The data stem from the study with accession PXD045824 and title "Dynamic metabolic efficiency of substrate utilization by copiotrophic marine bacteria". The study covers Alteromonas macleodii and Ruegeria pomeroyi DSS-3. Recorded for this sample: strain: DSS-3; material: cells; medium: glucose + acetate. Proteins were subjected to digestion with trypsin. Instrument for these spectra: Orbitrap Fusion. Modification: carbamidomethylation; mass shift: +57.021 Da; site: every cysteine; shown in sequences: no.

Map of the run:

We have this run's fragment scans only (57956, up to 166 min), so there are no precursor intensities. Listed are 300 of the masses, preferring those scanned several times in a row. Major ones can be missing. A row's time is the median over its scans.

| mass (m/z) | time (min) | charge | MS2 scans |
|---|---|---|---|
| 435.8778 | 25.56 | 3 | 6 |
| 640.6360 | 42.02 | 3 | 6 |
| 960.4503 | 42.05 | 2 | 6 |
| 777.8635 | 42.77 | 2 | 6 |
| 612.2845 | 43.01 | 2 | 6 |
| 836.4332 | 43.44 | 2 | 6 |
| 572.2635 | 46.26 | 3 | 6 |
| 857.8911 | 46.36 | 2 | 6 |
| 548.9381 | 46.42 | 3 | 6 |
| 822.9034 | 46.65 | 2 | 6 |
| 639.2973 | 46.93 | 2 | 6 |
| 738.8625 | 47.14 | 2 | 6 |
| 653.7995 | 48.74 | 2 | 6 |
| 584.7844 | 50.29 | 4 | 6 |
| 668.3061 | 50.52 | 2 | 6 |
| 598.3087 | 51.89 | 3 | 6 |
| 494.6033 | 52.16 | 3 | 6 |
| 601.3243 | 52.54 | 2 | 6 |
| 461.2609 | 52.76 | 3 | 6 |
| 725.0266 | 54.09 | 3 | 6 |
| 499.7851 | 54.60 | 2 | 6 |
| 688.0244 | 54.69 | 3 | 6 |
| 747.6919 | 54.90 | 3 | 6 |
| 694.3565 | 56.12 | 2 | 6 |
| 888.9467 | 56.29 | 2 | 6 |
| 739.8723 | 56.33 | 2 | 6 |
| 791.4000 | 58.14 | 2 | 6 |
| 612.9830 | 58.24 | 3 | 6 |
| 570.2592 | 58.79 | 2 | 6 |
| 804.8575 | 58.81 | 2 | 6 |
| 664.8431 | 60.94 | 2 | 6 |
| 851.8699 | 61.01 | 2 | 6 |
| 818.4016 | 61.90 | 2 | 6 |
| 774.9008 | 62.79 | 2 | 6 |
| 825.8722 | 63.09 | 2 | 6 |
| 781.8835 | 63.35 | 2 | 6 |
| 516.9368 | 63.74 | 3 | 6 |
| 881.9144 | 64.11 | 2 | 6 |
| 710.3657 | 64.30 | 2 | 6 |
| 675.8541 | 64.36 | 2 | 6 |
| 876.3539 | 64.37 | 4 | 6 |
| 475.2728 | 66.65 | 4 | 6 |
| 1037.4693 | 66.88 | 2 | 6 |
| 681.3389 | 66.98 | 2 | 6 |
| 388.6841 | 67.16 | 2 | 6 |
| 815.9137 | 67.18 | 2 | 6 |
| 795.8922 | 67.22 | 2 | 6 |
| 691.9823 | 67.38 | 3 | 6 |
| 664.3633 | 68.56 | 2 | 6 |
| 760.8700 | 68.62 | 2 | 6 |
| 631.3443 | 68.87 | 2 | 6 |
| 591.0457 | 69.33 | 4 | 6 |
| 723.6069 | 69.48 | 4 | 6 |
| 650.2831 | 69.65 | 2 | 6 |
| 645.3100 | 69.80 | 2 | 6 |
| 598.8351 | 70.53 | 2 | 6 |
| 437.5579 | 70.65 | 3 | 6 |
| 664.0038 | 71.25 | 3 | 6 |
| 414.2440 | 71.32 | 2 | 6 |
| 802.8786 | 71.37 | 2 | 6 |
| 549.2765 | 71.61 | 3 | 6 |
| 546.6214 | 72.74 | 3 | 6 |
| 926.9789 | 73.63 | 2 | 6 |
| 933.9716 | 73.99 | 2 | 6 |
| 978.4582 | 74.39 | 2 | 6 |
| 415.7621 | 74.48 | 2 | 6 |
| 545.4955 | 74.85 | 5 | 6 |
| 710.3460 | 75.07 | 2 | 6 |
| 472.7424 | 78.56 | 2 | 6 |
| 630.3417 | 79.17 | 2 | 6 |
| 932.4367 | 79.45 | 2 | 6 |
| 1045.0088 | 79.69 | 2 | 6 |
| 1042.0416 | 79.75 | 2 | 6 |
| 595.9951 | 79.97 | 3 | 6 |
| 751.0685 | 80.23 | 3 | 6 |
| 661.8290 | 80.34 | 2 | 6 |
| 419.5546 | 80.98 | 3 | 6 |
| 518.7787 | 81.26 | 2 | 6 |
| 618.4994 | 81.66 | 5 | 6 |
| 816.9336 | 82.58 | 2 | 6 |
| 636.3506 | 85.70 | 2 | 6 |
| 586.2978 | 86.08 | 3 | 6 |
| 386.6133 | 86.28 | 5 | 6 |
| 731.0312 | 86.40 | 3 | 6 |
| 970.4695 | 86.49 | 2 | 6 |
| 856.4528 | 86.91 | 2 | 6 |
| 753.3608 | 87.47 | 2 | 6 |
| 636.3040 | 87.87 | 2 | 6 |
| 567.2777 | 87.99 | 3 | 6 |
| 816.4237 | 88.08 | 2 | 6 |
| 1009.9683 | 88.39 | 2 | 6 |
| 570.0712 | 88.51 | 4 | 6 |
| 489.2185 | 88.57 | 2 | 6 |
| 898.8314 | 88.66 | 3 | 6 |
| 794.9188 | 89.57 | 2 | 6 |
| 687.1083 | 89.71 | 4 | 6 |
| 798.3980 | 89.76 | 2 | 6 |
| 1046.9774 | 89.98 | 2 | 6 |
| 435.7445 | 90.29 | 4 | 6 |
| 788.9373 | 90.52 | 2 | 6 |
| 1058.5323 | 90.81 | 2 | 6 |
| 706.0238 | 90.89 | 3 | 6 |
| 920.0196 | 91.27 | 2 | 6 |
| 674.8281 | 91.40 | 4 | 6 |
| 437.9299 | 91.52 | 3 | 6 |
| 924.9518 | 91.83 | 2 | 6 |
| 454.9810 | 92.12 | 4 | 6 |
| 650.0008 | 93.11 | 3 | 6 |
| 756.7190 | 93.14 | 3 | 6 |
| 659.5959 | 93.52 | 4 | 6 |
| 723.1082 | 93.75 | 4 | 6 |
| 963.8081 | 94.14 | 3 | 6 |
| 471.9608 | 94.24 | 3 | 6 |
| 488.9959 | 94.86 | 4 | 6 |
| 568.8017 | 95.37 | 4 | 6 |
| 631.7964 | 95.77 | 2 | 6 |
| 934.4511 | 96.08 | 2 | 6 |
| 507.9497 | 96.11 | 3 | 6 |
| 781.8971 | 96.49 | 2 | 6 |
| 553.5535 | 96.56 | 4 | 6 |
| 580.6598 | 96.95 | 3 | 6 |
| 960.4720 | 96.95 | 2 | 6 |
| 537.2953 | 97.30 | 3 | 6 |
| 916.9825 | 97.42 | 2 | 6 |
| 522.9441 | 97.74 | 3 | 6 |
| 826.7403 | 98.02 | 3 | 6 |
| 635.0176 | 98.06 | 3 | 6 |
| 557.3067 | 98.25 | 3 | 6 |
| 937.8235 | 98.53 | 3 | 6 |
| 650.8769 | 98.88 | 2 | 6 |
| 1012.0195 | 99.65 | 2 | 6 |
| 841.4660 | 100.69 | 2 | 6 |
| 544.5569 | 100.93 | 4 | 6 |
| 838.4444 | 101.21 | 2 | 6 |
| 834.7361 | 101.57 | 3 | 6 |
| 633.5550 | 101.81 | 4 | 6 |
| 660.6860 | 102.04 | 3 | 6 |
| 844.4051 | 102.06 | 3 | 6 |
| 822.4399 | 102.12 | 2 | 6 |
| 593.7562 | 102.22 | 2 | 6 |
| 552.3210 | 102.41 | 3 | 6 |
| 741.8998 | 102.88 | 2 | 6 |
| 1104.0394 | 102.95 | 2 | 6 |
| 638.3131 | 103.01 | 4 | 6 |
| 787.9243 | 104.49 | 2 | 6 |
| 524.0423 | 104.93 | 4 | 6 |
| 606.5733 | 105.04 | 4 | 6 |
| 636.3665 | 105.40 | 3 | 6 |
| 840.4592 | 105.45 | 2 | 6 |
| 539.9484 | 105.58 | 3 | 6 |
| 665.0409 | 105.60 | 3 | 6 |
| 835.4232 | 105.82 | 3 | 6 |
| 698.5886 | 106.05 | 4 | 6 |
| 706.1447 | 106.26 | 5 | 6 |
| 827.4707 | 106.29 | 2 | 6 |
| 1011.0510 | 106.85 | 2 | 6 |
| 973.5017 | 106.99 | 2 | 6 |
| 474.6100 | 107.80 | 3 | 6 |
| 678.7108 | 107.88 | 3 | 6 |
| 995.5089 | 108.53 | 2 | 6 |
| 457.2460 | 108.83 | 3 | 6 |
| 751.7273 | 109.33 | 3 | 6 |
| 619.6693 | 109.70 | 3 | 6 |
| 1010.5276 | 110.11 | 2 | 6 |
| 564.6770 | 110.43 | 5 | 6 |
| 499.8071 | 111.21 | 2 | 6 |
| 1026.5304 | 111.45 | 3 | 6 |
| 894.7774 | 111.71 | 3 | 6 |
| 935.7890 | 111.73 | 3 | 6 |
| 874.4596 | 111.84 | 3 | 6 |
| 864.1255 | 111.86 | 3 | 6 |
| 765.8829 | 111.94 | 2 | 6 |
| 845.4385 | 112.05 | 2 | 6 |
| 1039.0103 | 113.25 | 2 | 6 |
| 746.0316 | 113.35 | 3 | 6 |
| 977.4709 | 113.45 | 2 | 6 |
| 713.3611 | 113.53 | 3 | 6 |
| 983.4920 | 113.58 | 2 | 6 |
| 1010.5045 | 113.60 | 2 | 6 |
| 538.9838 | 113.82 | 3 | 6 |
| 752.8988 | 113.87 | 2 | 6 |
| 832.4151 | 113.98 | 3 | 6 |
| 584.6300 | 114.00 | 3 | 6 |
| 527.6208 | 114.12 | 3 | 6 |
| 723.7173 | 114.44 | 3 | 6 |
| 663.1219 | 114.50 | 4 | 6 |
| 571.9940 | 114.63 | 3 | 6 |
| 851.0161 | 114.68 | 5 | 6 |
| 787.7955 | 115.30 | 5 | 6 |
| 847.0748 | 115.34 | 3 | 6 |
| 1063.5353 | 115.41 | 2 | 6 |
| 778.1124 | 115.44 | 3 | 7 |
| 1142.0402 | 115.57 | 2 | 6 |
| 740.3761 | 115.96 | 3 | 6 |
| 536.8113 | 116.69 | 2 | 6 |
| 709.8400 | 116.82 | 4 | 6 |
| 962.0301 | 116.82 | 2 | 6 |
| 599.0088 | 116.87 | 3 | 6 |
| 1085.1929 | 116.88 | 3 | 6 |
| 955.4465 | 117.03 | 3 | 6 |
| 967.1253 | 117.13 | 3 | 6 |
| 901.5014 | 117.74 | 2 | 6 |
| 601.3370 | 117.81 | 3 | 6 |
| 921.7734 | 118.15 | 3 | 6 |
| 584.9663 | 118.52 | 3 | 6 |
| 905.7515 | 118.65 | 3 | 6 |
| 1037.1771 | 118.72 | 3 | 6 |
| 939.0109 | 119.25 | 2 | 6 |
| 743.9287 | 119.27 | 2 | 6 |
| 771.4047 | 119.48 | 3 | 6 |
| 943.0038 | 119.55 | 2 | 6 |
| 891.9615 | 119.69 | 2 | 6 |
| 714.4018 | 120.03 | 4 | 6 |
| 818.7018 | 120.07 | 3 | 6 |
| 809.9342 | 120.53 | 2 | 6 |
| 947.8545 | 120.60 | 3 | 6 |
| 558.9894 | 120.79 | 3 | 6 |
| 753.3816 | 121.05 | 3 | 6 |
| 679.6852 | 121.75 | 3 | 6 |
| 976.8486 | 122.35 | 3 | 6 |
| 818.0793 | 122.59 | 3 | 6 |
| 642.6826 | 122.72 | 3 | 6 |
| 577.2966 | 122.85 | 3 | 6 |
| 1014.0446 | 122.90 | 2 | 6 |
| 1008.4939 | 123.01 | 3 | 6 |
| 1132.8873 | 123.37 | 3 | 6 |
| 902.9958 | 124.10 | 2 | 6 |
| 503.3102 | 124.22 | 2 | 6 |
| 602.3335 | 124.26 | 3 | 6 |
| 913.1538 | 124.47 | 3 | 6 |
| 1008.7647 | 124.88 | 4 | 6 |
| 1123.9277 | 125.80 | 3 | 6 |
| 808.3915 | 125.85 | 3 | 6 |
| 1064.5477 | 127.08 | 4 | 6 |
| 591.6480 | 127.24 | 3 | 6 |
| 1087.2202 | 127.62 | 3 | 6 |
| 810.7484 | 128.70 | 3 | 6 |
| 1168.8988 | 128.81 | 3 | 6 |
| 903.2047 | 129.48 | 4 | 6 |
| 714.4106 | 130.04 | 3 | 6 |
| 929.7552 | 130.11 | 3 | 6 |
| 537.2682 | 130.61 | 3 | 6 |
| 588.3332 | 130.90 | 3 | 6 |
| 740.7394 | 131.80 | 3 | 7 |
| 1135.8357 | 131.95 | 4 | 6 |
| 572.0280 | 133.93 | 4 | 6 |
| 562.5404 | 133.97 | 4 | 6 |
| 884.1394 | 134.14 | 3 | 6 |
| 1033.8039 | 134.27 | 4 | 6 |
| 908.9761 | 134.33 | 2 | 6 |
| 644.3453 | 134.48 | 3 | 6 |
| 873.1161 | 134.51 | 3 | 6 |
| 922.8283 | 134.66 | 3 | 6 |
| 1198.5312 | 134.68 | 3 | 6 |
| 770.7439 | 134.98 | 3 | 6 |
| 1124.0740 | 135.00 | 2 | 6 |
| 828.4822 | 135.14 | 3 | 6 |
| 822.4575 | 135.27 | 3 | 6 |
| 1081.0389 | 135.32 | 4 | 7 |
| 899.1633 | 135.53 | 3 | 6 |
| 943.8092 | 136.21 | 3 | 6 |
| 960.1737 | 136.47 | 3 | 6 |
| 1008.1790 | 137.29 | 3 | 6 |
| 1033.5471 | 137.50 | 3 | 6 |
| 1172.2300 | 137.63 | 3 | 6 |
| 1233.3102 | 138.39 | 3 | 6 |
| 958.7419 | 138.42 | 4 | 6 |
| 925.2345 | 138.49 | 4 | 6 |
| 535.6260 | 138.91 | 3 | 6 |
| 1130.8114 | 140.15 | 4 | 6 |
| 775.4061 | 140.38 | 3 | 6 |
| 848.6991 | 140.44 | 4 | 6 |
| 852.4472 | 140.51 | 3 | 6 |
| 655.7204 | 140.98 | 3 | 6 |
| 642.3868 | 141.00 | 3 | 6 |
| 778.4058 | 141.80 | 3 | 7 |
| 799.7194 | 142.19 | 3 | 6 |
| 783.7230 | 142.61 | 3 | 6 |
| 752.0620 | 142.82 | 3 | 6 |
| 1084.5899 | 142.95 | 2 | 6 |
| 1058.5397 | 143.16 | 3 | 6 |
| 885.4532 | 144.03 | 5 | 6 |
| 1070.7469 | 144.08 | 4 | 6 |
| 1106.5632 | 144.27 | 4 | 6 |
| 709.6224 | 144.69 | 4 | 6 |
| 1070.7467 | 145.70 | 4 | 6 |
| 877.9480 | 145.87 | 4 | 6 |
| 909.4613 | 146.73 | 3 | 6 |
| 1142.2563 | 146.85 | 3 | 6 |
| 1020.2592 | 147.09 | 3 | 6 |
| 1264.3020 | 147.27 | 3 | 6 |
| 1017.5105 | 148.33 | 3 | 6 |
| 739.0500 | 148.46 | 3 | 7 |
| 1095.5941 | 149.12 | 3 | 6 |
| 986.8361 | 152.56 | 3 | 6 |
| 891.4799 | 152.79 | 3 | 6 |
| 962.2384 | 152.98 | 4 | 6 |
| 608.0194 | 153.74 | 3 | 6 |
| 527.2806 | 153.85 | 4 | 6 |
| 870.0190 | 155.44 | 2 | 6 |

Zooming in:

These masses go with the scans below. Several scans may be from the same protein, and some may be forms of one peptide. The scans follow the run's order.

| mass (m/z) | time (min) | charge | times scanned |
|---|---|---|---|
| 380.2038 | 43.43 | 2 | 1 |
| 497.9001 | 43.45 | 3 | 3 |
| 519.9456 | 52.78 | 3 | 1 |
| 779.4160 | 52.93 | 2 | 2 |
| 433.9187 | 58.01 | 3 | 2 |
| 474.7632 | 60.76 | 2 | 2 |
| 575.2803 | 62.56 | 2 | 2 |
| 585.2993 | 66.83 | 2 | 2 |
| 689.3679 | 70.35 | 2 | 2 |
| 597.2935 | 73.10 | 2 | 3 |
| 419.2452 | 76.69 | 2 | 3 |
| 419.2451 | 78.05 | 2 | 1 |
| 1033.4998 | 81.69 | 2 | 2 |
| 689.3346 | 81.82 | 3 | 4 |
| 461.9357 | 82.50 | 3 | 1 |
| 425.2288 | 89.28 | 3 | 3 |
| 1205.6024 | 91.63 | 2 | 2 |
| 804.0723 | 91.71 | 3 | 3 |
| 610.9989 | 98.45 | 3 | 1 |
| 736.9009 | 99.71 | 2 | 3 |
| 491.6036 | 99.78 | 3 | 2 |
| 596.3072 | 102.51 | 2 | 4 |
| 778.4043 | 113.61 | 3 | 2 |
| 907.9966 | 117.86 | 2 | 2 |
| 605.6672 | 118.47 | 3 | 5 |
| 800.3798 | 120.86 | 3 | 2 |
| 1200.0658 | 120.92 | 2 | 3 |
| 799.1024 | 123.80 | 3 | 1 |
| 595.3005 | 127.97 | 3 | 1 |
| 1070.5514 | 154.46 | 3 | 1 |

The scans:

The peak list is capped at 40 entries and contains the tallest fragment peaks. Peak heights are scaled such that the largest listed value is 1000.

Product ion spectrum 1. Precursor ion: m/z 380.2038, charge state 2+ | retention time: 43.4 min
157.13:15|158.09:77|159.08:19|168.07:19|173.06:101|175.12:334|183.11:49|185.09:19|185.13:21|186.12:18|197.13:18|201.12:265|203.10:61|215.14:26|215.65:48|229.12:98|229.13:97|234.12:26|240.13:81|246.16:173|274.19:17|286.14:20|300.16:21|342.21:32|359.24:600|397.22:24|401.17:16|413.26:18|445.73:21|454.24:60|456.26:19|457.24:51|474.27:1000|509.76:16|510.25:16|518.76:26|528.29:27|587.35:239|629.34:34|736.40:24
Proposed peptides:
  GDIDIAR	99%
Peak identities: 157.13 = int. IA-CO; 158.09 = y1-NH3+; 173.06 = b2+; 175.12 = y1+; 185.13 = int. IA; 201.12 = int. DI-CO; 229.12 = int. DI; 229.13 = y2-NH3+; 246.16 = y2+; 286.14 = b3+; 300.16 = int. DIA; 342.21 = y3-NH3+; 359.24 = y3+; 401.17 = b4+; 456.26 = y4-H2O+; 457.24 = y4-NH3+; 474.27 = y4+; 587.35 = y5+

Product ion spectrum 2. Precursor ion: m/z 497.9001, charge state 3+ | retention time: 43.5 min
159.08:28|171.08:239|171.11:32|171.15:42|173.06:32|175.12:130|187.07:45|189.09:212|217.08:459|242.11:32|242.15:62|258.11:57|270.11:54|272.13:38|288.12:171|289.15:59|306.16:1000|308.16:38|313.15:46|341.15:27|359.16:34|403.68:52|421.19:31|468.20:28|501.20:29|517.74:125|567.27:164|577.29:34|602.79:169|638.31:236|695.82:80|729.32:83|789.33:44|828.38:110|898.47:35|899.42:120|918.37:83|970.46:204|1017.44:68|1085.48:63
Proposed peptides:
  TDAAVVENDRDMR	99%
Peak identities: 159.08 = int. DA-CO; 171.11 = int. AV; 175.12 = y1+; 187.07 = int. DA; 189.09 = a2+; 217.08 = b2+; 242.15 = int. AAV; 258.11 = int. DAA; 270.11 = b3-H2O+; 272.13 = int. DR; 288.12 = b3+; 289.15 = y4++; 306.16 = y2+; 341.15 = b4-H2O+; 359.16 = b4+; 403.68 = y6++; 421.19 = y3+; 468.20 = y7++; 501.20 = int. NDRD; 517.74 = y8++; 567.27 = y9++; 577.29 = y4+; 602.79 = y10++; 638.31 = y11++; 695.82 = y12++; 789.33 = y6-NH3+; 918.37 = y7-NH3+; 1017.44 = y8-NH3+

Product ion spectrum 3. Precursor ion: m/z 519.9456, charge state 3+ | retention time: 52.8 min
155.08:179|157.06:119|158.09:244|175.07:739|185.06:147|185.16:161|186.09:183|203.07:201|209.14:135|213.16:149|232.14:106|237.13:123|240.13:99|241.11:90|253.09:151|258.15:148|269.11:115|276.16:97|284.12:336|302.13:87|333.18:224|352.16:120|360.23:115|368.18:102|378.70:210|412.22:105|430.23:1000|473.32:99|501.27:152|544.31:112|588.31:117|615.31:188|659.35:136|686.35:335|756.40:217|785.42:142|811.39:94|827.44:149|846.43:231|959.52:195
Proposed peptides:
  NAEGVKIDEELKGR	99%
Peak identities: 158.09 = a2+; 186.09 = b2+; 232.14 = y2+; 360.23 = y3+; 473.32 = y4+; 544.31 = y9++; 846.43 = y7+; 959.52 = y8+
Probable co-eluting peptide: LVAPAGVDAAR (2+), giving 213.16 = b2+; 588.31 = y6+; 659.35 = y7+; 756.40 = y8+; 827.44 = y9+

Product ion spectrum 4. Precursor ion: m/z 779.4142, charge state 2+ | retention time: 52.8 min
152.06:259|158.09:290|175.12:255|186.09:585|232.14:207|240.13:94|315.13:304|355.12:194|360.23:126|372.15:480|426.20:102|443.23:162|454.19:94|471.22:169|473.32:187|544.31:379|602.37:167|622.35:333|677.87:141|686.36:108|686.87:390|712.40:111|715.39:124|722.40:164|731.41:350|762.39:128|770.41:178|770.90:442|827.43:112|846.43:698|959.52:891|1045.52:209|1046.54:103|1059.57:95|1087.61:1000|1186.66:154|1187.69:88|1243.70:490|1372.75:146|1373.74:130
Same neutral mass as scan 3, in a different charge state and at about the same time. Shared peaks include that scan's b2+, y2+, y3+, y4+, y7+, y8+ and y9++.
Proposed peptides:
  NAEGVKIDEELKGR	99%
Peak identities: 158.09 = a2+; 175.12 = y1+; 186.09 = b2+; 232.14 = y2+; 315.13 = b3+; 355.12 = b4-NH3+; 360.23 = y3+; 372.15 = b4+; 443.23 = a5+; 454.19 = b5-NH3+; 471.22 = b5+; 473.32 = y4+; 544.31 = y9++; 602.37 = y5+; 622.35 = y11++; 677.87 = y12-H2O++; 686.87 = y12++; 712.40 = b7+; 722.40 = y13++; 731.41 = y6+; 770.41 = precursor-H2O++; 770.90 = precursor-NH3++; 827.43 = b8+; 846.43 = y7+; 959.52 = y8+; 1087.61 = y9+; 1186.66 = y10+; 1243.70 = y11+; 1372.75 = y12+

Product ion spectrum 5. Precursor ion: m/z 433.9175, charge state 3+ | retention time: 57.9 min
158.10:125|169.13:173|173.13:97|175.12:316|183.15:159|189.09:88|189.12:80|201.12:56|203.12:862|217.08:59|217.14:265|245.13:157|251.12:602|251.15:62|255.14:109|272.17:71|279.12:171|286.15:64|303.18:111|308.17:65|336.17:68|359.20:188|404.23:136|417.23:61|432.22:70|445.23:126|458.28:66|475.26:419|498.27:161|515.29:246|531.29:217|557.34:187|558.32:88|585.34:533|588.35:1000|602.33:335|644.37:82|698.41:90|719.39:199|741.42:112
Proposed peptides:
  RVLSEISGVSPR	99%
Peak identities: 175.12 = y1+; 255.14 = y2-NH3+; 272.17 = y2+; 359.20 = y3+; 458.28 = y4+; 498.27 = y5-NH3+; 515.29 = y5+; 557.34 = a5+; 585.34 = b5+; 602.33 = y6+
Probable co-eluting peptide: FMLATQR (2+), giving 279.12 = b2+; 303.18 = y2+; 404.23 = y3+; 475.26 = y4+; 588.35 = y5+; 719.39 = y6+

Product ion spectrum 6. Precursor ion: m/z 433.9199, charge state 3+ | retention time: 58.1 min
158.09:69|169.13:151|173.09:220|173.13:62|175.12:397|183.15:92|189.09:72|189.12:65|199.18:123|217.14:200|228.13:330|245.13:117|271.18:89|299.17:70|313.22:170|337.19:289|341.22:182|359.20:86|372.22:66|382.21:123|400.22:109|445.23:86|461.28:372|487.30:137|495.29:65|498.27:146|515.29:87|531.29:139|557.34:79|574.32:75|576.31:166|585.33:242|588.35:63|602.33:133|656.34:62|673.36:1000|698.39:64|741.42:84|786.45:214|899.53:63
The same precursor as scan 5 and at about the same time. The peaks in common include that scan's b5+, y1+, y3+, y5+ and y6+.
Proposed peptides:
  RVLSEISGVSPR	90%
Peak identities: 158.09 = y1-NH3+; 175.12 = y1+; 359.20 = y3+; 498.27 = y5-NH3+; 515.29 = y5+; 557.34 = a5+; 585.33 = b5+; 602.33 = y6+; 698.39 = y7-NH3+

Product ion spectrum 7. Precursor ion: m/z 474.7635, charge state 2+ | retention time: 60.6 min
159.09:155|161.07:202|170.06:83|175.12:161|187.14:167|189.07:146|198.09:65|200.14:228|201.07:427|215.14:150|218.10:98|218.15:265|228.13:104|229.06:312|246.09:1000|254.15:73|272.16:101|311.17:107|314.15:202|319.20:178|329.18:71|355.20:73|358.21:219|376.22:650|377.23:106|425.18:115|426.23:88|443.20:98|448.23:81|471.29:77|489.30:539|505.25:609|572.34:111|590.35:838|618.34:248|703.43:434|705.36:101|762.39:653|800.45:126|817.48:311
Proposed peptides:
  MNITIGTAK	99%
Peak identities: 187.14 = int. IT-CO; 200.14 = y2-H2O+; 215.14 = int. IT; 218.10 = a2+; 218.15 = y2+; 228.13 = int. NI; 229.06 = b2-NH3+; 246.09 = b2+; 254.15 = int. TIG-H2O; 272.16 = int. TIG; 311.17 = int. NIT-H2O; 319.20 = y3+; 329.18 = int. NIT; 358.21 = y4-H2O+; 376.22 = y4+; 443.20 = b4-NH3+; 471.29 = y5-H2O+; 489.30 = y5+; 572.34 = y6-H2O+; 590.35 = y6+; 703.43 = y7+; 800.45 = y8-NH3+; 817.48 = y8+
Probable co-eluting peptide: GMGSLGAMAR (2+), giving 175.12 = y1+; 189.07 = b2+; 448.23 = y4+; 505.25 = y5+; 618.34 = y6+; 762.39 = y8+

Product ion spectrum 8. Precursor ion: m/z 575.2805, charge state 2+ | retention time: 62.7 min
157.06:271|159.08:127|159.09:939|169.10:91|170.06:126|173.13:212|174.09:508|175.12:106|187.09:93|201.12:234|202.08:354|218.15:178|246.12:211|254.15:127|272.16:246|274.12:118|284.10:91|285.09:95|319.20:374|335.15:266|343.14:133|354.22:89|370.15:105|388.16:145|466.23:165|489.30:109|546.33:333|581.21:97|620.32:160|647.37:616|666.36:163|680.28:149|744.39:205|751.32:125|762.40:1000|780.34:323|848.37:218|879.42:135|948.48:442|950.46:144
Proposed peptides:
  NSWDTGGLTAK	99%
Peak identities: 159.08 = int. TG; 159.09 = immonium W; 174.09 = a2+; 201.12 = y2-NH3+; 202.08 = b2+; 218.15 = y2+; 246.12 = int. SW-CO; 254.15 = int. GLT-H2O; 272.16 = int. GLT; 274.12 = int. SW; 319.20 = y3+; 370.15 = b3-H2O+; 388.16 = b3+; 466.23 = y9-NH3++; 489.30 = y5+; 546.33 = y6+; 647.37 = y7+; 744.39 = y8-H2O+; 762.40 = y8+; 948.48 = y9+

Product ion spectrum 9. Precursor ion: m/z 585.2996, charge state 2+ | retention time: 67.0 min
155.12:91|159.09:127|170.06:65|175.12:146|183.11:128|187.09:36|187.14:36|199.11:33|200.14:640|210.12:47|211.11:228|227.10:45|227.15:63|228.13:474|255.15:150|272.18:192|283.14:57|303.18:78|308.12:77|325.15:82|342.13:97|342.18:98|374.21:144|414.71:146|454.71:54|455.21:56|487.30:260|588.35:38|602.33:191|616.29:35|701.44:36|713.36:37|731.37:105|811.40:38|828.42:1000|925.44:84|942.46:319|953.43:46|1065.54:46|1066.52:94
Proposed peptides:
  NLNPEDIAGAR	99%
Peak identities: 175.12 = y1+; 199.11 = int. PE-CO; 200.14 = a2+; 210.12 = b2-H2O+; 211.11 = b2-NH3+; 227.10 = int. PE; 228.13 = b2+; 303.18 = y3+; 325.15 = b3-NH3+; 342.13 = int. PED; 342.18 = b3+; 374.21 = y4+; 414.71 = y8++; 455.21 = int. PEDI; 487.30 = y5+; 602.33 = y6+; 713.36 = y7-H2O+; 731.37 = y7+; 828.42 = y8+; 925.44 = y9-NH3+; 942.46 = y9+

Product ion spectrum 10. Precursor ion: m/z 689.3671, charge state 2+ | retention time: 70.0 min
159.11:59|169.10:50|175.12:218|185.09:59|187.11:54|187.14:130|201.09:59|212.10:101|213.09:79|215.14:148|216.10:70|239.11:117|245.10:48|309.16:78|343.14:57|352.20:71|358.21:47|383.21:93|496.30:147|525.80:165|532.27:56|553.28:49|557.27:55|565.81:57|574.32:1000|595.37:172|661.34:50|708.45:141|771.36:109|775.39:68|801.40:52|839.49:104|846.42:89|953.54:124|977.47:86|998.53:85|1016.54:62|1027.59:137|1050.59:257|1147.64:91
Proposed peptides:
  ETPPNMLVIAHR	99%
Peak identities: 175.12 = y1+; 212.10 = int. PN; 213.09 = b2-H2O+; 309.16 = int. PPN; 383.21 = y3+; 496.30 = y4+; 525.80 = y9++; 553.28 = int. PPNML; 565.81 = y10-NH3++; 574.32 = y10++; 595.37 = y5+; 708.45 = y6+; 839.49 = y7+; 953.54 = y8+; 1050.59 = y9+; 1147.64 = y10+

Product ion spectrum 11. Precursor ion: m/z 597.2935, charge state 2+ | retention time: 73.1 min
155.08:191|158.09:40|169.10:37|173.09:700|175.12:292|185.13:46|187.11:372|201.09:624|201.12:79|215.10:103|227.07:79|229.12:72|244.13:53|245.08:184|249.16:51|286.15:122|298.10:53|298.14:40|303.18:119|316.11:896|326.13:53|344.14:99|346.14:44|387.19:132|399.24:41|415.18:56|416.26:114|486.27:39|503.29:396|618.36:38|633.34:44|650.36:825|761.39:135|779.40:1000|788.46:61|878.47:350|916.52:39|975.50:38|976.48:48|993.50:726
Proposed peptides:
  AEDVEFSLQR	99%
Peak identities: 158.09 = y1-NH3+; 173.09 = a2+; 175.12 = y1+; 187.11 = int. DV-CO; 201.09 = b2+; 201.12 = int. SL; 215.10 = int. DV; 227.07 = int. ED-H2O; 229.12 = int. VE; 245.08 = int. ED; 286.15 = y2-NH3+; 298.10 = b3-H2O+; 303.18 = y2+; 316.11 = b3+; 326.13 = int. EDV-H2O; 344.14 = int. EDV; 387.19 = a4+; 399.24 = y3-NH3+; 415.18 = b4+; 416.26 = y3+; 486.27 = y4-NH3+; 503.29 = y4+; 633.34 = y5-NH3+; 650.36 = y5+; 761.39 = y6-H2O+; 779.40 = y6+; 878.47 = y7+; 976.48 = y8-NH3+; 993.50 = y8+

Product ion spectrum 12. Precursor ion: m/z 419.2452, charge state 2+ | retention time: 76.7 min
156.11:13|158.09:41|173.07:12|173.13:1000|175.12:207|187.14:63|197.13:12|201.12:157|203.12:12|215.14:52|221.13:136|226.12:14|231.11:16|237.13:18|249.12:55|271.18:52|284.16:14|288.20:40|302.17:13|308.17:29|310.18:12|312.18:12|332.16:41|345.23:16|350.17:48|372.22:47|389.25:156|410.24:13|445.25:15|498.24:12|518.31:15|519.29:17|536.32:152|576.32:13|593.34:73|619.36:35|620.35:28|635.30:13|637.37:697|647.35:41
Proposed peptides:
  SITFTIR	98%
Peak identities: 158.09 = y1-NH3+; 173.13 = a2+; 175.12 = y1+; 187.14 = int. IT-CO; 197.13 = int. IT-H2O; 201.12 = b2+; 215.14 = int. IT; 221.13 = int. TF-CO; 231.11 = int. TF-H2O; 249.12 = int. TF; 271.18 = y2-NH3+; 284.16 = b3-H2O+; 288.20 = y2+; 302.17 = b3+; 310.18 = y5-H2O++; 332.16 = int. TFT-H2O; 350.17 = int. TFT; 372.22 = y3-NH3+; 389.25 = y3+; 410.24 = precursor-H2O++; 518.31 = y4-H2O+; 519.29 = y4-NH3+; 536.32 = y4+; 619.36 = y5-H2O+; 620.35 = y5-NH3+; 637.37 = y5+

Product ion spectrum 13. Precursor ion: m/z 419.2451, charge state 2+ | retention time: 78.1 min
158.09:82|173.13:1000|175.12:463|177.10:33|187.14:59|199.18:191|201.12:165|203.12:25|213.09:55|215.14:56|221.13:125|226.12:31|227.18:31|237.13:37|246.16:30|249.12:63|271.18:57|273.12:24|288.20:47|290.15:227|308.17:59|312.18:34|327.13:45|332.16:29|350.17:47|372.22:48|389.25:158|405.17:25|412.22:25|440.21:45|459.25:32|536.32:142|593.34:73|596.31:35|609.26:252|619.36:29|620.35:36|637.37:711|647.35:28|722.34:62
Same precursor as scan 12. Recurring here: scan 12's b2+, y1+, y2+, y3+, y4+ and y5+.
Proposed peptides:
  SITFTIR	98%
Peak identities: 158.09 = y1-NH3+; 173.13 = a2+; 175.12 = y1+; 187.14 = int. IT-CO; 201.12 = b2+; 215.14 = int. IT; 221.13 = int. TF-CO; 249.12 = int. TF; 271.18 = y2-NH3+; 288.20 = y2+; 332.16 = int. TFT-H2O; 350.17 = int. TFT; 372.22 = y3-NH3+; 389.25 = y3+; 536.32 = y4+; 619.36 = y5-H2O+; 637.37 = y5+

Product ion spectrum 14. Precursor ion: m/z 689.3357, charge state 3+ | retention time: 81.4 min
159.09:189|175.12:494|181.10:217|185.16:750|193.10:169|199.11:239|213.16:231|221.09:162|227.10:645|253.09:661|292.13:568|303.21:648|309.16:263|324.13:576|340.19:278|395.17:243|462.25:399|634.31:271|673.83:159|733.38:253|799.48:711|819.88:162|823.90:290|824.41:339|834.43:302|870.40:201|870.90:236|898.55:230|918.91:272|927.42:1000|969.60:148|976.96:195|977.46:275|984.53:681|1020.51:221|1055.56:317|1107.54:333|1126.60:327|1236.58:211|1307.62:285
Proposed peptides:
  AGYQPEIAESWTVSEDKR	90%
Peak identities: 159.09 = immonium W; 175.12 = y1+; 292.13 = b3+; 303.21 = y2+; 340.19 = int. PEI; 634.31 = y5+; 733.38 = y6+; 823.90 = y14++; 824.41 = y14++ iso1; 834.43 = y7+; 1020.51 = y8+; 1107.54 = y9+; 1236.58 = y10+; 1307.62 = y11+

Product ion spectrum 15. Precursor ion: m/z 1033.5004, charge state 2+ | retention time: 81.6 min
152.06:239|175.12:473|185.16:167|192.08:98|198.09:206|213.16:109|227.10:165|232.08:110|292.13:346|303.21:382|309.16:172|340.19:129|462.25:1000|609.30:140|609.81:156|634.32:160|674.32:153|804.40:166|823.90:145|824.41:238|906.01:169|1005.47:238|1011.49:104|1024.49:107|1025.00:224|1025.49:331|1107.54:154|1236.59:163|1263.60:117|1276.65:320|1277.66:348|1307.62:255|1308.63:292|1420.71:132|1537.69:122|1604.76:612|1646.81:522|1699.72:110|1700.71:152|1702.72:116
The same neutral mass as scan 14, in a different charge state and at about the same time. Recurring here: that scan's b3+, y1+, y2+, y5+, y9+, y10+, y11+ and y14++.
Proposed peptides:
  AGYQPEIAESWTVSEDKR	90%
Peak identities: 175.12 = y1+; 292.13 = b3+; 303.21 = y2+; 340.19 = int. PEI; 634.32 = y5+; 823.90 = y14++; 824.41 = y14++ iso1; 1024.49 = precursor-H2O++; 1025.00 = precursor-H2O++ iso1; 1107.54 = y9+; 1236.59 = y10+; 1307.62 = y11+; 1308.63 = y11+ iso1; 1420.71 = y12+; 1646.81 = y14+

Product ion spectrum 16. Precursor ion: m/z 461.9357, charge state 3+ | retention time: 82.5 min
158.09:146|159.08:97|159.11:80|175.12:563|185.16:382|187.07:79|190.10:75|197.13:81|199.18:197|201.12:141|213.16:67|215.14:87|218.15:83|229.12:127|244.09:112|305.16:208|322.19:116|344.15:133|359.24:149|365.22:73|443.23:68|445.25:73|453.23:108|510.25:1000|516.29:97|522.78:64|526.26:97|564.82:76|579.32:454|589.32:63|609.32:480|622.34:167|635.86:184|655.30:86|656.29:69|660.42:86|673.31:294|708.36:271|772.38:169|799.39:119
Proposed peptides:
  LLLERGDIDIAR	90%
Peak identities: 158.09 = y1-NH3+; 175.12 = y1+; 199.18 = a2+; 344.15 = int. DID; 359.24 = y3+; 522.78 = y9++; 579.32 = y10++; 635.86 = y11++
Probable co-eluting peptide: KNEATEVVGMFR (3+), giving 322.19 = y2+; 443.23 = b4+; 453.23 = y3+; 510.25 = y4+; 609.32 = y5+; 673.31 = b6+; 772.38 = b7+

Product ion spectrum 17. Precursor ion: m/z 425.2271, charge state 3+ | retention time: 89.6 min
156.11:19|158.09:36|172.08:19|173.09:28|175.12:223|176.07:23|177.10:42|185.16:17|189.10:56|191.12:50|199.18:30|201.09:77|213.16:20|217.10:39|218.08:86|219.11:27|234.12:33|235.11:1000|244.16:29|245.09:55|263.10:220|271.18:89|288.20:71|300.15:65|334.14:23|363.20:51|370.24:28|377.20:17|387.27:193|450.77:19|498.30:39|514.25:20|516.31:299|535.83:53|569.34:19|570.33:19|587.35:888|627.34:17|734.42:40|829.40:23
Proposed peptides:
  ILAFSDLHMAR	90%
Peak identities: 158.09 = y1-NH3+; 175.12 = y1+; 189.10 = y3++; 199.18 = a2+; 377.20 = y3+; 514.25 = y4+; 627.34 = y5+; 829.40 = y7+

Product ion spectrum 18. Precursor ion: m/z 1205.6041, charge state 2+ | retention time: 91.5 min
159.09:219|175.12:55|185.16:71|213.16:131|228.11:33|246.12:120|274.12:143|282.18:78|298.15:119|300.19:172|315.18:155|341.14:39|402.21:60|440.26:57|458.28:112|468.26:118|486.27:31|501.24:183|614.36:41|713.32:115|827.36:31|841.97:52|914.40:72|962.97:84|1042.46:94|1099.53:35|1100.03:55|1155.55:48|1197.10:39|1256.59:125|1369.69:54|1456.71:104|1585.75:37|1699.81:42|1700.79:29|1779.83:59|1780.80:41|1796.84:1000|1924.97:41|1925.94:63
Proposed peptides:
  LVSWKPNESITIQSNPDYYR	99%
Peak identities: 159.09 = immonium W; 175.12 = y1+; 185.16 = a2+; 213.16 = b2+; 246.12 = int. SW-CO; 274.12 = int. SW; 282.18 = b3-H2O+; 300.19 = b3+; 315.18 = int. WK; 341.14 = int. PNE; 402.21 = int. SWK; 458.28 = a4+; 468.26 = b4-H2O+; 486.27 = b4+; 501.24 = y3+; 614.36 = b5+; 713.32 = y5+; 827.36 = y6+; 914.40 = y7+; 962.97 = y16++; 1042.46 = y8+; 1099.53 = y18++; 1100.03 = y18++ iso1; 1155.55 = y9+; 1197.10 = precursor-NH3++; 1256.59 = y10+; 1369.69 = y11+; 1456.71 = y12+; 1585.75 = y13+; 1699.81 = y14+; 1779.83 = y15-NH3+; 1796.84 = y15+

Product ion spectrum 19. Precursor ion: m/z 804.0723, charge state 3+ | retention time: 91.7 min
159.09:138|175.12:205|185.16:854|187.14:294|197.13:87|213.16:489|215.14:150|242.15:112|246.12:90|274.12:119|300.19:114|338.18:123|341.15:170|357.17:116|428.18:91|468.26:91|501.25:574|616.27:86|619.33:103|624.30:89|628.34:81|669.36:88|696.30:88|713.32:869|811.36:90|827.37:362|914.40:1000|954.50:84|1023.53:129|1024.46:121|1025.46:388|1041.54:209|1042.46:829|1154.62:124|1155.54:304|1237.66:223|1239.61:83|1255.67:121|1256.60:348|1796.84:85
The same neutral mass as scan 18, at another charge and at about the same time. Shared peaks include that scan's y3+, y5+, y6+, y7+, y8+, y9+, y10+ and y15+.
Proposed peptides:
  LVSWKPNESITIQSNPDYYR	99%
Peak identities: 159.09 = immonium W; 175.12 = y1+; 185.16 = a2+; 187.14 = int. IT-CO; 197.13 = int. IT-H2O; 213.16 = b2+; 215.14 = int. IT; 242.15 = int. IQ; 246.12 = int. SW-CO; 274.12 = int. SW; 300.19 = b3+; 338.18 = y2+; 341.15 = int. PNE; 357.17 = y5++; 428.18 = int. PNES; 468.26 = b4-H2O+; 501.25 = y3+; 616.27 = y4+; 619.33 = b11-H2O++; 628.34 = b11++; 696.30 = y5-NH3+; 713.32 = y5+; 827.37 = y6+; 914.40 = y7+; 954.50 = b8+; 1023.53 = b9-H2O+; 1041.54 = b9+; 1042.46 = y8+; 1154.62 = b10+; 1155.54 = y9+; 1237.66 = b11-H2O+; 1255.67 = b11+; 1256.60 = y10+; 1796.84 = y15+

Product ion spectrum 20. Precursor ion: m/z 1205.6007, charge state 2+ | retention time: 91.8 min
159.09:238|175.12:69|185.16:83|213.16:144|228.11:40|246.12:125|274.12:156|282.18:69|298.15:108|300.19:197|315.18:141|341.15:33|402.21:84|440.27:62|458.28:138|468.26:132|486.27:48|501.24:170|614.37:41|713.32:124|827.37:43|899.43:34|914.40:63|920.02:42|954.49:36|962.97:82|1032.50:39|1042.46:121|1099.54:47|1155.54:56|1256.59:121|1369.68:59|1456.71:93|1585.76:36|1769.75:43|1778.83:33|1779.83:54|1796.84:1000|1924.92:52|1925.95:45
Same precursor as scan 18 and at about the same time. Recurring here: scan 18's y9+, y10+, y11+, y12+, y13+, y15+, y16++ and y18++.
Proposed peptides:
  LVSWKPNESITIQSNPDYYR	99%
Peak identities: 159.09 = immonium W; 175.12 = y1+; 185.16 = a2+; 213.16 = b2+; 246.12 = int. SW-CO; 274.12 = int. SW; 282.18 = b3-H2O+; 300.19 = b3+; 315.18 = int. WK; 341.15 = int. PNE; 402.21 = int. SWK; 458.28 = a4+; 468.26 = b4-H2O+; 486.27 = b4+; 501.24 = y3+; 614.37 = b5+; 713.32 = y5+; 827.37 = y6+; 914.40 = y7+; 954.49 = b8+; 962.97 = y16++; 1042.46 = y8+; 1099.54 = y18++; 1155.54 = y9+; 1256.59 = y10+; 1369.68 = y11+; 1456.71 = y12+; 1585.76 = y13+; 1778.83 = y15-H2O+; 1779.83 = y15-NH3+; 1796.84 = y15+; 1924.92 = y16+

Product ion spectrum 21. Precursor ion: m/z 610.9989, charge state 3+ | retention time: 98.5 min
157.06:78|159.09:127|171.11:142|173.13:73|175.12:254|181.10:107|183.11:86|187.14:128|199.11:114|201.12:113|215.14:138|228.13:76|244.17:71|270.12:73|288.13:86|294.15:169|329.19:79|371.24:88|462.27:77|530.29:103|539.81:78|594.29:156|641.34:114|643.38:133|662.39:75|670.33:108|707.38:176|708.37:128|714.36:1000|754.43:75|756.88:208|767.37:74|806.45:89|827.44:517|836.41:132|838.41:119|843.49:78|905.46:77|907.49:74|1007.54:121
Proposed peptides:
  TLRPMDLPTVINSVM(ox)K	99%
Peak identities: 171.11 = int. PT-CO; 173.13 = int. TV-CO; 181.10 = int. PT-H2O; 183.11 = int. TV-H2O; 187.14 = a2+; 199.11 = int. PT; 201.12 = int. TV; 215.14 = b2+; 228.13 = int. IN; 294.15 = y2+; 371.24 = b3+; 530.29 = y5-CH4SO+; 594.29 = y5+; 643.38 = y6-CH4SO+; 707.38 = y6+; 714.36 = b6+; 806.45 = y7+; 827.44 = b7+; 843.49 = y8-CH4SO+; 907.49 = y8+; 1007.54 = b9-H2O+

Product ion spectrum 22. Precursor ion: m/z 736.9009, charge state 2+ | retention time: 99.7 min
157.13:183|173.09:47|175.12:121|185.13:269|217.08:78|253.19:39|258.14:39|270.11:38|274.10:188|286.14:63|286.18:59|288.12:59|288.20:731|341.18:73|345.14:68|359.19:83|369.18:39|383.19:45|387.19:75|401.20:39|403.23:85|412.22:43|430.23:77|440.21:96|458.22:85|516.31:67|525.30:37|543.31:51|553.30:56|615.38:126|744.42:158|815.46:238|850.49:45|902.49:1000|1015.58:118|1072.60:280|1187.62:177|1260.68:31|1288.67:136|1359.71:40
Proposed peptides:
  LATDGISAEVIDLR	99%
Peak identities: 157.13 = a2+; 173.09 = int. AT; 175.12 = y1+; 185.13 = b2+; 217.08 = int. TD; 258.14 = int. GIS; 270.11 = int. ATD-H2O; 274.10 = int. TDG; 286.14 = int. DGI; 286.18 = b3+; 288.12 = int. ATD; 288.20 = y2+; 345.14 = int. ATDG; 383.19 = b4-H2O+; 387.19 = int. TDGI; 401.20 = b4+; 403.23 = y3+; 430.23 = a5+; 440.21 = b5-H2O+; 458.22 = b5+; 516.31 = y4+; 553.30 = b6-H2O+; 615.38 = y5+; 744.42 = y6+; 815.46 = y7+; 902.49 = y8+; 1015.58 = y9+; 1072.60 = y10+; 1187.62 = y11+; 1288.67 = y12+; 1359.71 = y13+

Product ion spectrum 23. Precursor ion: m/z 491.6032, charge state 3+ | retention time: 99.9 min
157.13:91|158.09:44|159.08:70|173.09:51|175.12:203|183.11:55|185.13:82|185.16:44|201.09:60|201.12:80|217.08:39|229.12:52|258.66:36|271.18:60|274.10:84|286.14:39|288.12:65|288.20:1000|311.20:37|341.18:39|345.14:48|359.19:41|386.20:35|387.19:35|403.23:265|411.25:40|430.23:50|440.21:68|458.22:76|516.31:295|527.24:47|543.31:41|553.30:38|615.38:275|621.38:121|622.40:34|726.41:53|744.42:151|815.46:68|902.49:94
Same neutral mass as scan 22, in a different charge state and at about the same time. The peaks in common include scan 22's y1+, y2+, y3+, y4+, y5+, y6+, y7+ and y8+.
Proposed peptides:
  LATDGISAEVIDLR	99%
Peak identities: 157.13 = a2+; 158.09 = y1-NH3+; 159.08 = int. SA; 173.09 = int. AT; 175.12 = y1+; 183.11 = int. IS-H2O; 185.13 = b2+; 201.09 = int. AE; 201.12 = int. IS; 217.08 = int. TD; 229.12 = int. EV; 258.66 = y4++; 271.18 = y2-NH3+; 274.10 = int. TDG; 286.14 = int. DGI; 288.12 = int. ATD; 288.20 = y2+; 345.14 = int. ATDG; 386.20 = y3-NH3+; 387.19 = int. TDGI; 403.23 = y3+; 430.23 = a5+; 440.21 = b5-H2O+; 458.22 = b5+; 516.31 = y4+; 553.30 = b6-H2O+; 615.38 = y5+; 726.41 = y6-H2O+; 744.42 = y6+; 815.46 = y7+; 902.49 = y8+

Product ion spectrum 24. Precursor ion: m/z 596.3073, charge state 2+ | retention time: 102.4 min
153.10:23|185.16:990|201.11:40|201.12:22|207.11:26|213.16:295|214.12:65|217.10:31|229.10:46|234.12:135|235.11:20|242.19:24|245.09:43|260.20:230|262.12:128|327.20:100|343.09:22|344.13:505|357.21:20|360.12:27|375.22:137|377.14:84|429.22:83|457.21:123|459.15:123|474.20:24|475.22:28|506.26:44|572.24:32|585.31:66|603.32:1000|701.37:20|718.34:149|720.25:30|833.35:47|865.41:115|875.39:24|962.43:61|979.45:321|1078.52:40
Proposed peptides:
  LVNFDPMDLK	99%
Peak identities: 185.16 = a2+; 201.11 = int. PM-CO; 213.16 = b2+; 214.12 = int. VN; 229.10 = int. PM; 234.12 = int. NF-CO; 242.19 = y2-H2O+; 260.20 = y2+; 262.12 = int. NF; 327.20 = b3+; 344.13 = int. DPM; 357.21 = y3-H2O+; 375.22 = y3+; 377.14 = int. NFD; 457.21 = int. PMDL; 459.15 = int. DPMD; 474.20 = int. NFDP; 506.26 = y4+; 585.31 = y5-H2O+; 603.32 = y5+; 718.34 = y6+; 865.41 = y7+; 962.43 = y8-NH3+; 979.45 = y8+; 1078.52 = y9+

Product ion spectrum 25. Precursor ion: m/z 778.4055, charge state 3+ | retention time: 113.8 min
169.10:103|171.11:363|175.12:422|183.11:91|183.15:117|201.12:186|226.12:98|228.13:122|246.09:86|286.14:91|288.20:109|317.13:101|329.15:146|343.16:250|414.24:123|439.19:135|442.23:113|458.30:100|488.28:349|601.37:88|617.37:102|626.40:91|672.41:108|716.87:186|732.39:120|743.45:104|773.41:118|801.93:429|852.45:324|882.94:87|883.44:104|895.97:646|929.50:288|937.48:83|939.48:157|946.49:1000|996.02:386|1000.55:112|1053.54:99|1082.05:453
Proposed peptides:
  GIGDVTSTGLSVGSTEIRDAIER	99%
Peak identities: 171.11 = b2+; 175.12 = y1+; 183.11 = int. VT-H2O; 201.12 = int. VT; 228.13 = b3+; 286.14 = int. IGD; 343.16 = b4+; 414.24 = a5+; 442.23 = b5+; 488.28 = y4+; 716.87 = y13++; 773.41 = y14++; 801.93 = y15++; 852.45 = y16++; 895.97 = y17++; 937.48 = y18-H2O++; 946.49 = y18++; 996.02 = y19++; 1053.54 = y20++; 1082.05 = y21++

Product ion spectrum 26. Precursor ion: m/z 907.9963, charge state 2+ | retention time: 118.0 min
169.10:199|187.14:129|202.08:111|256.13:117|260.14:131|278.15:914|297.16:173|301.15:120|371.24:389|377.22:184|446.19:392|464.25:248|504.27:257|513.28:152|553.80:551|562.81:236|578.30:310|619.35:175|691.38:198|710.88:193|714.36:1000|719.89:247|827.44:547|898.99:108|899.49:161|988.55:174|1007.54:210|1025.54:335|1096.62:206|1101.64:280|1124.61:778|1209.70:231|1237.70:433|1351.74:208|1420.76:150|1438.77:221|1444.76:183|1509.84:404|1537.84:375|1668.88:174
Compared with scan 21, the neutral mass is about 16.00 Da lighter. Shared peaks include scan 21's b3+, b6+ and b7+. Shifted by that mass: scan 21's y2+ to 278.15, y5+ to 578.30, y6+ to 691.38.
Proposed peptides:
  TLRPMDLPTVINSVMK	99%
Peak identities: 187.14 = a2+; 202.08 = int. NS; 260.14 = y2-H2O+; 278.15 = y2+; 301.15 = int. NSV; 371.24 = b3+; 377.22 = y3+; 464.25 = y4+; 504.27 = b9-H2O++; 513.28 = b9++; 553.80 = b10-H2O++; 562.81 = b10++; 578.30 = y5+; 619.35 = b11++; 691.38 = y6+; 710.88 = b13-H2O++; 714.36 = b6+; 719.89 = b13++; 827.44 = b7+; 898.99 = precursor-H2O++; 899.49 = precursor-NH3++; 988.55 = y9+; 1007.54 = b9-H2O+; 1025.54 = b9+; 1096.62 = a10+; 1101.64 = y10+; 1124.61 = b10+; 1209.70 = a11+; 1237.70 = b11+; 1351.74 = b12+; 1420.76 = b13-H2O+; 1438.77 = b13+; 1444.76 = y13+; 1509.84 = a14+; 1537.84 = b14+; 1668.88 = b15+

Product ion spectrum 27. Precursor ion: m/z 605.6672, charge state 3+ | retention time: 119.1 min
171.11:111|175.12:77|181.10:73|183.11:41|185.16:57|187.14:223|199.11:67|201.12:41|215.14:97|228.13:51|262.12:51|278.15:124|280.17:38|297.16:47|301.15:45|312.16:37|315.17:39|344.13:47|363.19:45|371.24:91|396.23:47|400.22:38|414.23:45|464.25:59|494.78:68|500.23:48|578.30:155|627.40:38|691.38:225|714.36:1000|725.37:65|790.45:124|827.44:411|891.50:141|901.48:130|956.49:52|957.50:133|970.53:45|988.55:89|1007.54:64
Same neutral mass as scan 26, in a different charge state. Recurring here: scan 26's b3+, b6+, b7+, y2+, y4+, y5+, y6+ and y9+.
Proposed peptides:
  TLRPMDLPTVINSVMK	99%
Peak identities: 171.11 = int. PT-CO; 181.10 = int. PT-H2O; 183.11 = int. TV-H2O; 187.14 = a2+; 199.11 = int. PT; 201.12 = int. TV; 215.14 = b2+; 228.13 = int. IN; 278.15 = y2+; 297.16 = int. INS-H2O; 301.15 = int. NSV; 315.17 = int. INS; 344.13 = int. PMD; 371.24 = b3+; 414.23 = int. VINS; 464.25 = y4+; 494.78 = y9++; 500.23 = int. RPMD; 578.30 = y5+; 691.38 = y6+; 714.36 = b6+; 790.45 = y7+; 827.44 = b7+; 891.50 = y8+; 970.53 = y9-H2O+; 988.55 = y9+; 1007.54 = b9-H2O+

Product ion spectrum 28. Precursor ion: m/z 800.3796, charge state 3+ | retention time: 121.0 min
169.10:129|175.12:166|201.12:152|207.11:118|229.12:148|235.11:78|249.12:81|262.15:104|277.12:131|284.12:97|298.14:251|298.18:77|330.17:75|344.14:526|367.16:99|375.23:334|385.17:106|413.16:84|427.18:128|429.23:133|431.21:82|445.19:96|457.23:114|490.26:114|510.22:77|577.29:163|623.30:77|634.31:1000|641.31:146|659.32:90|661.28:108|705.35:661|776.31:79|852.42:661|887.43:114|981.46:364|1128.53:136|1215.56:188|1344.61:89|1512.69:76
Proposed peptides:
  IDDITTLDPAESFEFAGSDLSR	99%
Peak identities: 169.10 = int. PA; 175.12 = y1+; 201.12 = a2+; 207.11 = int. SF-CO; 229.12 = b2+; 235.11 = int. SF; 249.12 = int. FE-CO; 262.15 = y2+; 277.12 = int. FE; 284.12 = int. DPA; 298.14 = int. PAE; 344.14 = b3+; 375.23 = y3+; 385.17 = int. PAES; 429.23 = a4+; 431.21 = int. DITT; 445.19 = int. DDIT; 457.23 = b4+; 490.26 = y4+; 577.29 = y5+; 634.31 = y6+; 641.31 = b6-H2O+; 659.32 = b6+; 661.28 = int. PAESFE; 705.35 = y7+; 852.42 = y8+; 887.43 = b8+; 981.46 = y9+; 1128.53 = y10+; 1215.56 = y11+; 1344.61 = y12+; 1512.69 = y14+

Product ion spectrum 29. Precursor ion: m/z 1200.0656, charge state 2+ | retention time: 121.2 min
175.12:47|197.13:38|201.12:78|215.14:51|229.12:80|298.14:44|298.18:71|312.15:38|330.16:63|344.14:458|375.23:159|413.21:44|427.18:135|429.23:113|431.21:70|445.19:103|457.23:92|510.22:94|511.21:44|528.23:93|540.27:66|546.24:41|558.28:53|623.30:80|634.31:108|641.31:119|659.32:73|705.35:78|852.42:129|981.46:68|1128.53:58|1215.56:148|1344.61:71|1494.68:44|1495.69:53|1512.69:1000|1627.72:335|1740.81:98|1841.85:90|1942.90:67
Same neutral mass as scan 28, at another charge and at about the same time. Recurring here: that scan's y6+, y7+, y8+, y9+, y10+, y11+, y12+ and y14+.
Proposed peptides:
  IDDITTLDPAESFEFAGSDLSR	99%
Peak identities: 175.12 = y1+; 197.13 = int. IT-H2O; 201.12 = a2+; 215.14 = int. IT; 229.12 = b2+; 298.14 = int. PAE; 312.15 = int. DIT-H2O; 330.16 = int. DIT; 344.14 = b3+; 375.23 = y3+; 429.23 = a4+; 431.21 = int. DITT; 445.19 = int. DDIT; 457.23 = b4+; 540.27 = b5-H2O+; 558.28 = b5+; 634.31 = y6+; 641.31 = b6-H2O+; 659.32 = b6+; 705.35 = y7+; 852.42 = y8+; 981.46 = y9+; 1128.53 = y10+; 1215.56 = y11+; 1344.61 = y12+; 1494.68 = y14-H2O+; 1495.69 = y14-H2O+ iso1; 1512.69 = y14+; 1627.72 = y15+; 1740.81 = y16+; 1841.85 = y17+; 1942.90 = y18+

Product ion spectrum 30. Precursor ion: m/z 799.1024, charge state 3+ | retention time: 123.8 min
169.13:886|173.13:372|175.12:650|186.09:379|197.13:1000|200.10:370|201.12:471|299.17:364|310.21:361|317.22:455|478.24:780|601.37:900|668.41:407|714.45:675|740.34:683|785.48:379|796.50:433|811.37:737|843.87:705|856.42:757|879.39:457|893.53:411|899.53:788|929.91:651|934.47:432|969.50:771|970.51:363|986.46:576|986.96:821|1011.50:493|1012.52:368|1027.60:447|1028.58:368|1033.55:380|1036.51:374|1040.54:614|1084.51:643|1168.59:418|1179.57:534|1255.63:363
Proposed peptides:
  EAQERIEIAQSLQNALGQVGIK	99%
Peak identities: 299.17 = int. NAL; 317.22 = y3+; 601.37 = y6+; 714.45 = y7+; 785.48 = y8+; 856.42 = b7+; 899.53 = y9+; 969.50 = b8+; 1027.60 = y10+; 1040.54 = b9+; 1168.59 = b10+; 1255.63 = b11+

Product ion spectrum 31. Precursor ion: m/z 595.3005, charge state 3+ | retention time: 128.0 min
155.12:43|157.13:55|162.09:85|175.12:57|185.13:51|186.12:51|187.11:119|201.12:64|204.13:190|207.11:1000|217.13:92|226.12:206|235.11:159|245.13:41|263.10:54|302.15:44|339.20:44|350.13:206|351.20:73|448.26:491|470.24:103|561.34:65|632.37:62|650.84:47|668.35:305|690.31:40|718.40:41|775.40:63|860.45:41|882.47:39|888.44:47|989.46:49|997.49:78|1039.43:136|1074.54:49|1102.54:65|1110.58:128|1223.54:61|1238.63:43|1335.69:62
Proposed peptides:
  SFDVPQIDDLAIPFGK with a sodium ion in place of a proton (+21.982 Da); the site is not settled	90%
Peak identities: 157.13 = int. LA-CO; 185.13 = int. LA; 186.12 = y2-H2O+; 187.11 = y2-NH3+; 204.13 = y2+; 207.11 = a2+; 217.13 = int. PF-CO; 226.12 = int. PQ; 235.11 = b2+; 245.13 = int. PF; 263.10 = int. FD; 302.15 = int. PFG; 339.20 = int. PQI; 350.13 = b3+; 351.20 = y3+; 448.26 = y4+; 561.34 = y5+; 632.37 = y6+; 668.35 = y12++; 775.40 = y14++; 882.47 = y8+; 997.49 = y9+; 1039.43 = b9+; 1110.58 = y10+; 1223.54 = b11+; 1238.63 = y11+; 1335.69 = y12+

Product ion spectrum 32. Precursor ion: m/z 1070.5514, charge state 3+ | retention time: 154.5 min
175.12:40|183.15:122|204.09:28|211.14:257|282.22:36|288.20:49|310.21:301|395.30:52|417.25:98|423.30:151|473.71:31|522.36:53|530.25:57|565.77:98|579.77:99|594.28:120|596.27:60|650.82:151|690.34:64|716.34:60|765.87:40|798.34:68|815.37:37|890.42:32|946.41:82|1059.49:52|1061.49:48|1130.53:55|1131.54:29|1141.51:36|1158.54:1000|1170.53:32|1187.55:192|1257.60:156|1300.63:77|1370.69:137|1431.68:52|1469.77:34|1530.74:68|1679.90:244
Proposed peptides:
  QGLDQAMAMLAGIMVPLVLVPGNAESADELR	99%
Peak identities: 175.12 = y1+; 183.15 = int. PL-CO; 211.14 = int. PL; 288.20 = y2+; 310.21 = int. VPL; 417.25 = y3+; 423.30 = int. PLVL; 522.36 = int. PLVLV; 579.77 = y11++; 596.27 = b6-NH3+; 690.34 = y6+; 798.34 = b8-NH3+; 815.37 = b8+; 890.42 = y8+; 946.41 = b9+; 1059.49 = b10+; 1061.49 = y10+; 1130.53 = b11+; 1141.51 = y11-NH3+; 1158.54 = y11+; 1170.53 = b12-NH3+; 1187.55 = b12+; 1257.60 = y12+; 1300.63 = b13+; 1370.69 = y13+; 1431.68 = b14+; 1469.77 = y14+; 1530.74 = b15+; 1679.90 = y16+

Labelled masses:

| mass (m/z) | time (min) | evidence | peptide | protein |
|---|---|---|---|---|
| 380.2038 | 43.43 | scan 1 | GDIDIAR | Peptide/opine/nickel uptake family ABC transporter, periplasmic substrate-binding protein (Q5LT71) |
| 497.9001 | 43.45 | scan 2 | TDAAVVENDRDMR | Peptide/opine/nickel uptake family ABC transporter, periplasmic substrate-binding protein (Q5LT71) |
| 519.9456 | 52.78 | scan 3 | NAEGVKIDEELKGR | Peptide/opine/nickel uptake family ABC transporter, periplasmic substrate-binding protein (Q5LT71) |
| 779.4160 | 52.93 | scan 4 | NAEGVKIDEELKGR | Peptide/opine/nickel uptake family ABC transporter, periplasmic substrate-binding protein (Q5LT71) |
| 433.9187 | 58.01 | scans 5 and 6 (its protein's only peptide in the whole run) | RVLSEISGVSPR | aroK (rests on one peptide) |
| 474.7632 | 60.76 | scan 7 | MNITIGTAK | Peptide/opine/nickel uptake family ABC transporter, periplasmic substrate-binding protein (Q5LT71) |
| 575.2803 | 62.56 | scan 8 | NSWDTGGLTAK | Peptide/opine/nickel uptake family ABC transporter, periplasmic substrate-binding protein (Q5LT71) |
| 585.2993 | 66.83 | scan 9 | NLNPEDIAGAR | Peptide/opine/nickel uptake family ABC transporter, periplasmic substrate-binding protein (Q5LT71) |
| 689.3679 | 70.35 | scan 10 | ETPPNMLVIAHR | Peptide/opine/nickel uptake family ABC transporter, periplasmic substrate-binding protein (Q5LT71) |
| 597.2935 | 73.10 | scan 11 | AEDVEFSLQR | Peptide/opine/nickel uptake family ABC transporter, periplasmic substrate-binding protein (Q5LT71) |
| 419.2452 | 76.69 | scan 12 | SITFTIR | Peptide/opine/nickel uptake family ABC transporter, periplasmic substrate-binding protein (Q5LT71) |
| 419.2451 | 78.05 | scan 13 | SITFTIR | Peptide/opine/nickel uptake family ABC transporter, periplasmic substrate-binding protein (Q5LT71) |
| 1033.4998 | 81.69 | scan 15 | AGYQPEIAESWTVSEDKR | Peptide/opine/nickel uptake family ABC transporter, periplasmic substrate-binding protein (Q5LT71) |
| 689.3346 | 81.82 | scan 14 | AGYQPEIAESWTVSEDKR | Peptide/opine/nickel uptake family ABC transporter, periplasmic substrate-binding protein (Q5LT71) |
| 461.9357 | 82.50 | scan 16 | LLLERGDIDIAR | Peptide/opine/nickel uptake family ABC transporter, periplasmic substrate-binding protein (Q5LT71) |
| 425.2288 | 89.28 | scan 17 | ILAFSDLHMAR | Ser/Thr protein phosphatase family protein (Q5LX73) |
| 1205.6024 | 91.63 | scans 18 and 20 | LVSWKPNESITIQSNPDYYR | Peptide/opine/nickel uptake family ABC transporter, periplasmic substrate-binding protein (Q5LT71) |
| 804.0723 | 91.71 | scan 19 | LVSWKPNESITIQSNPDYYR | Peptide/opine/nickel uptake family ABC transporter, periplasmic substrate-binding protein (Q5LT71) |
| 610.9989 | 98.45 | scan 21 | TLRPMDLPTVINSVM(ox)K | pdhB |
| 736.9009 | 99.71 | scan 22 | LATDGISAEVIDLR | pdhB |
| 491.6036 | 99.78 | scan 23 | LATDGISAEVIDLR | pdhB |
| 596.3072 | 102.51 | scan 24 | LVNFDPMDLK | Peptide/opine/nickel uptake family ABC transporter, periplasmic substrate-binding protein (Q5LT71) |
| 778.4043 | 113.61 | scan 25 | GIGDVTSTGLSVGSTEIRDAIER | Ser/Thr protein phosphatase family protein (Q5LX73) |
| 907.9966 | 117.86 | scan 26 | TLRPMDLPTVINSVMK | pdhB |
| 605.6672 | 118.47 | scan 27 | TLRPMDLPTVINSVMK | pdhB |
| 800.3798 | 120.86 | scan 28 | IDDITTLDPAESFEFAGSDLSR | Peptide/opine/nickel uptake family ABC transporter, periplasmic substrate-binding protein (Q5LT71) |
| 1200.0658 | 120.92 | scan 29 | IDDITTLDPAESFEFAGSDLSR | Peptide/opine/nickel uptake family ABC transporter, periplasmic substrate-binding protein (Q5LT71) |
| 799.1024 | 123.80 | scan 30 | EAQERIEIAQSLQNALGQVGIK | Peptide/opine/nickel uptake family ABC transporter, periplasmic substrate-binding protein (Q5LT71) |
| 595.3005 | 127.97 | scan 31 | SFDVPQIDDLAIPFGK with a sodium ion in place of a proton (+21.982 Da); the site is not settled | pdhB |
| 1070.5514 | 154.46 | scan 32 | QGLDQAMAMLAGIMVPLVLVPGNAESADELR | Ser/Thr protein phosphatase family protein (Q5LX73) |

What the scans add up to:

- Scans 1, 2, 3, 4, 7, 8, 9, 10, 11, 12, 13, 14, 15, 16, 18, 19, 20, 24, 28, 29 and 30: 15 peptides of Peptide/opine/nickel uptake family ABC transporter, periplasmic substrate-binding protein (SPO1543, Q5LT71). These scans cover residues 29-62, 68-102, 115-124, 213-232, 253-289, 377-407 and 459-482 of its 534 residues.
- Scans 17, 25 and 32: 3 peptides of Ser/Thr protein phosphatase family protein (SPO0289, Q5LX73). These scans cover residues 3-13, 40-70 and 137-159 of its 199 residues.
- Scans 21, 22, 23, 26, 27 and 31: 3 peptides of Pyruvate dehydrogenase E1 component subunit beta (pdhB, Q5LR88). These scans cover residues 313-328 and 357-386 of its 459 residues.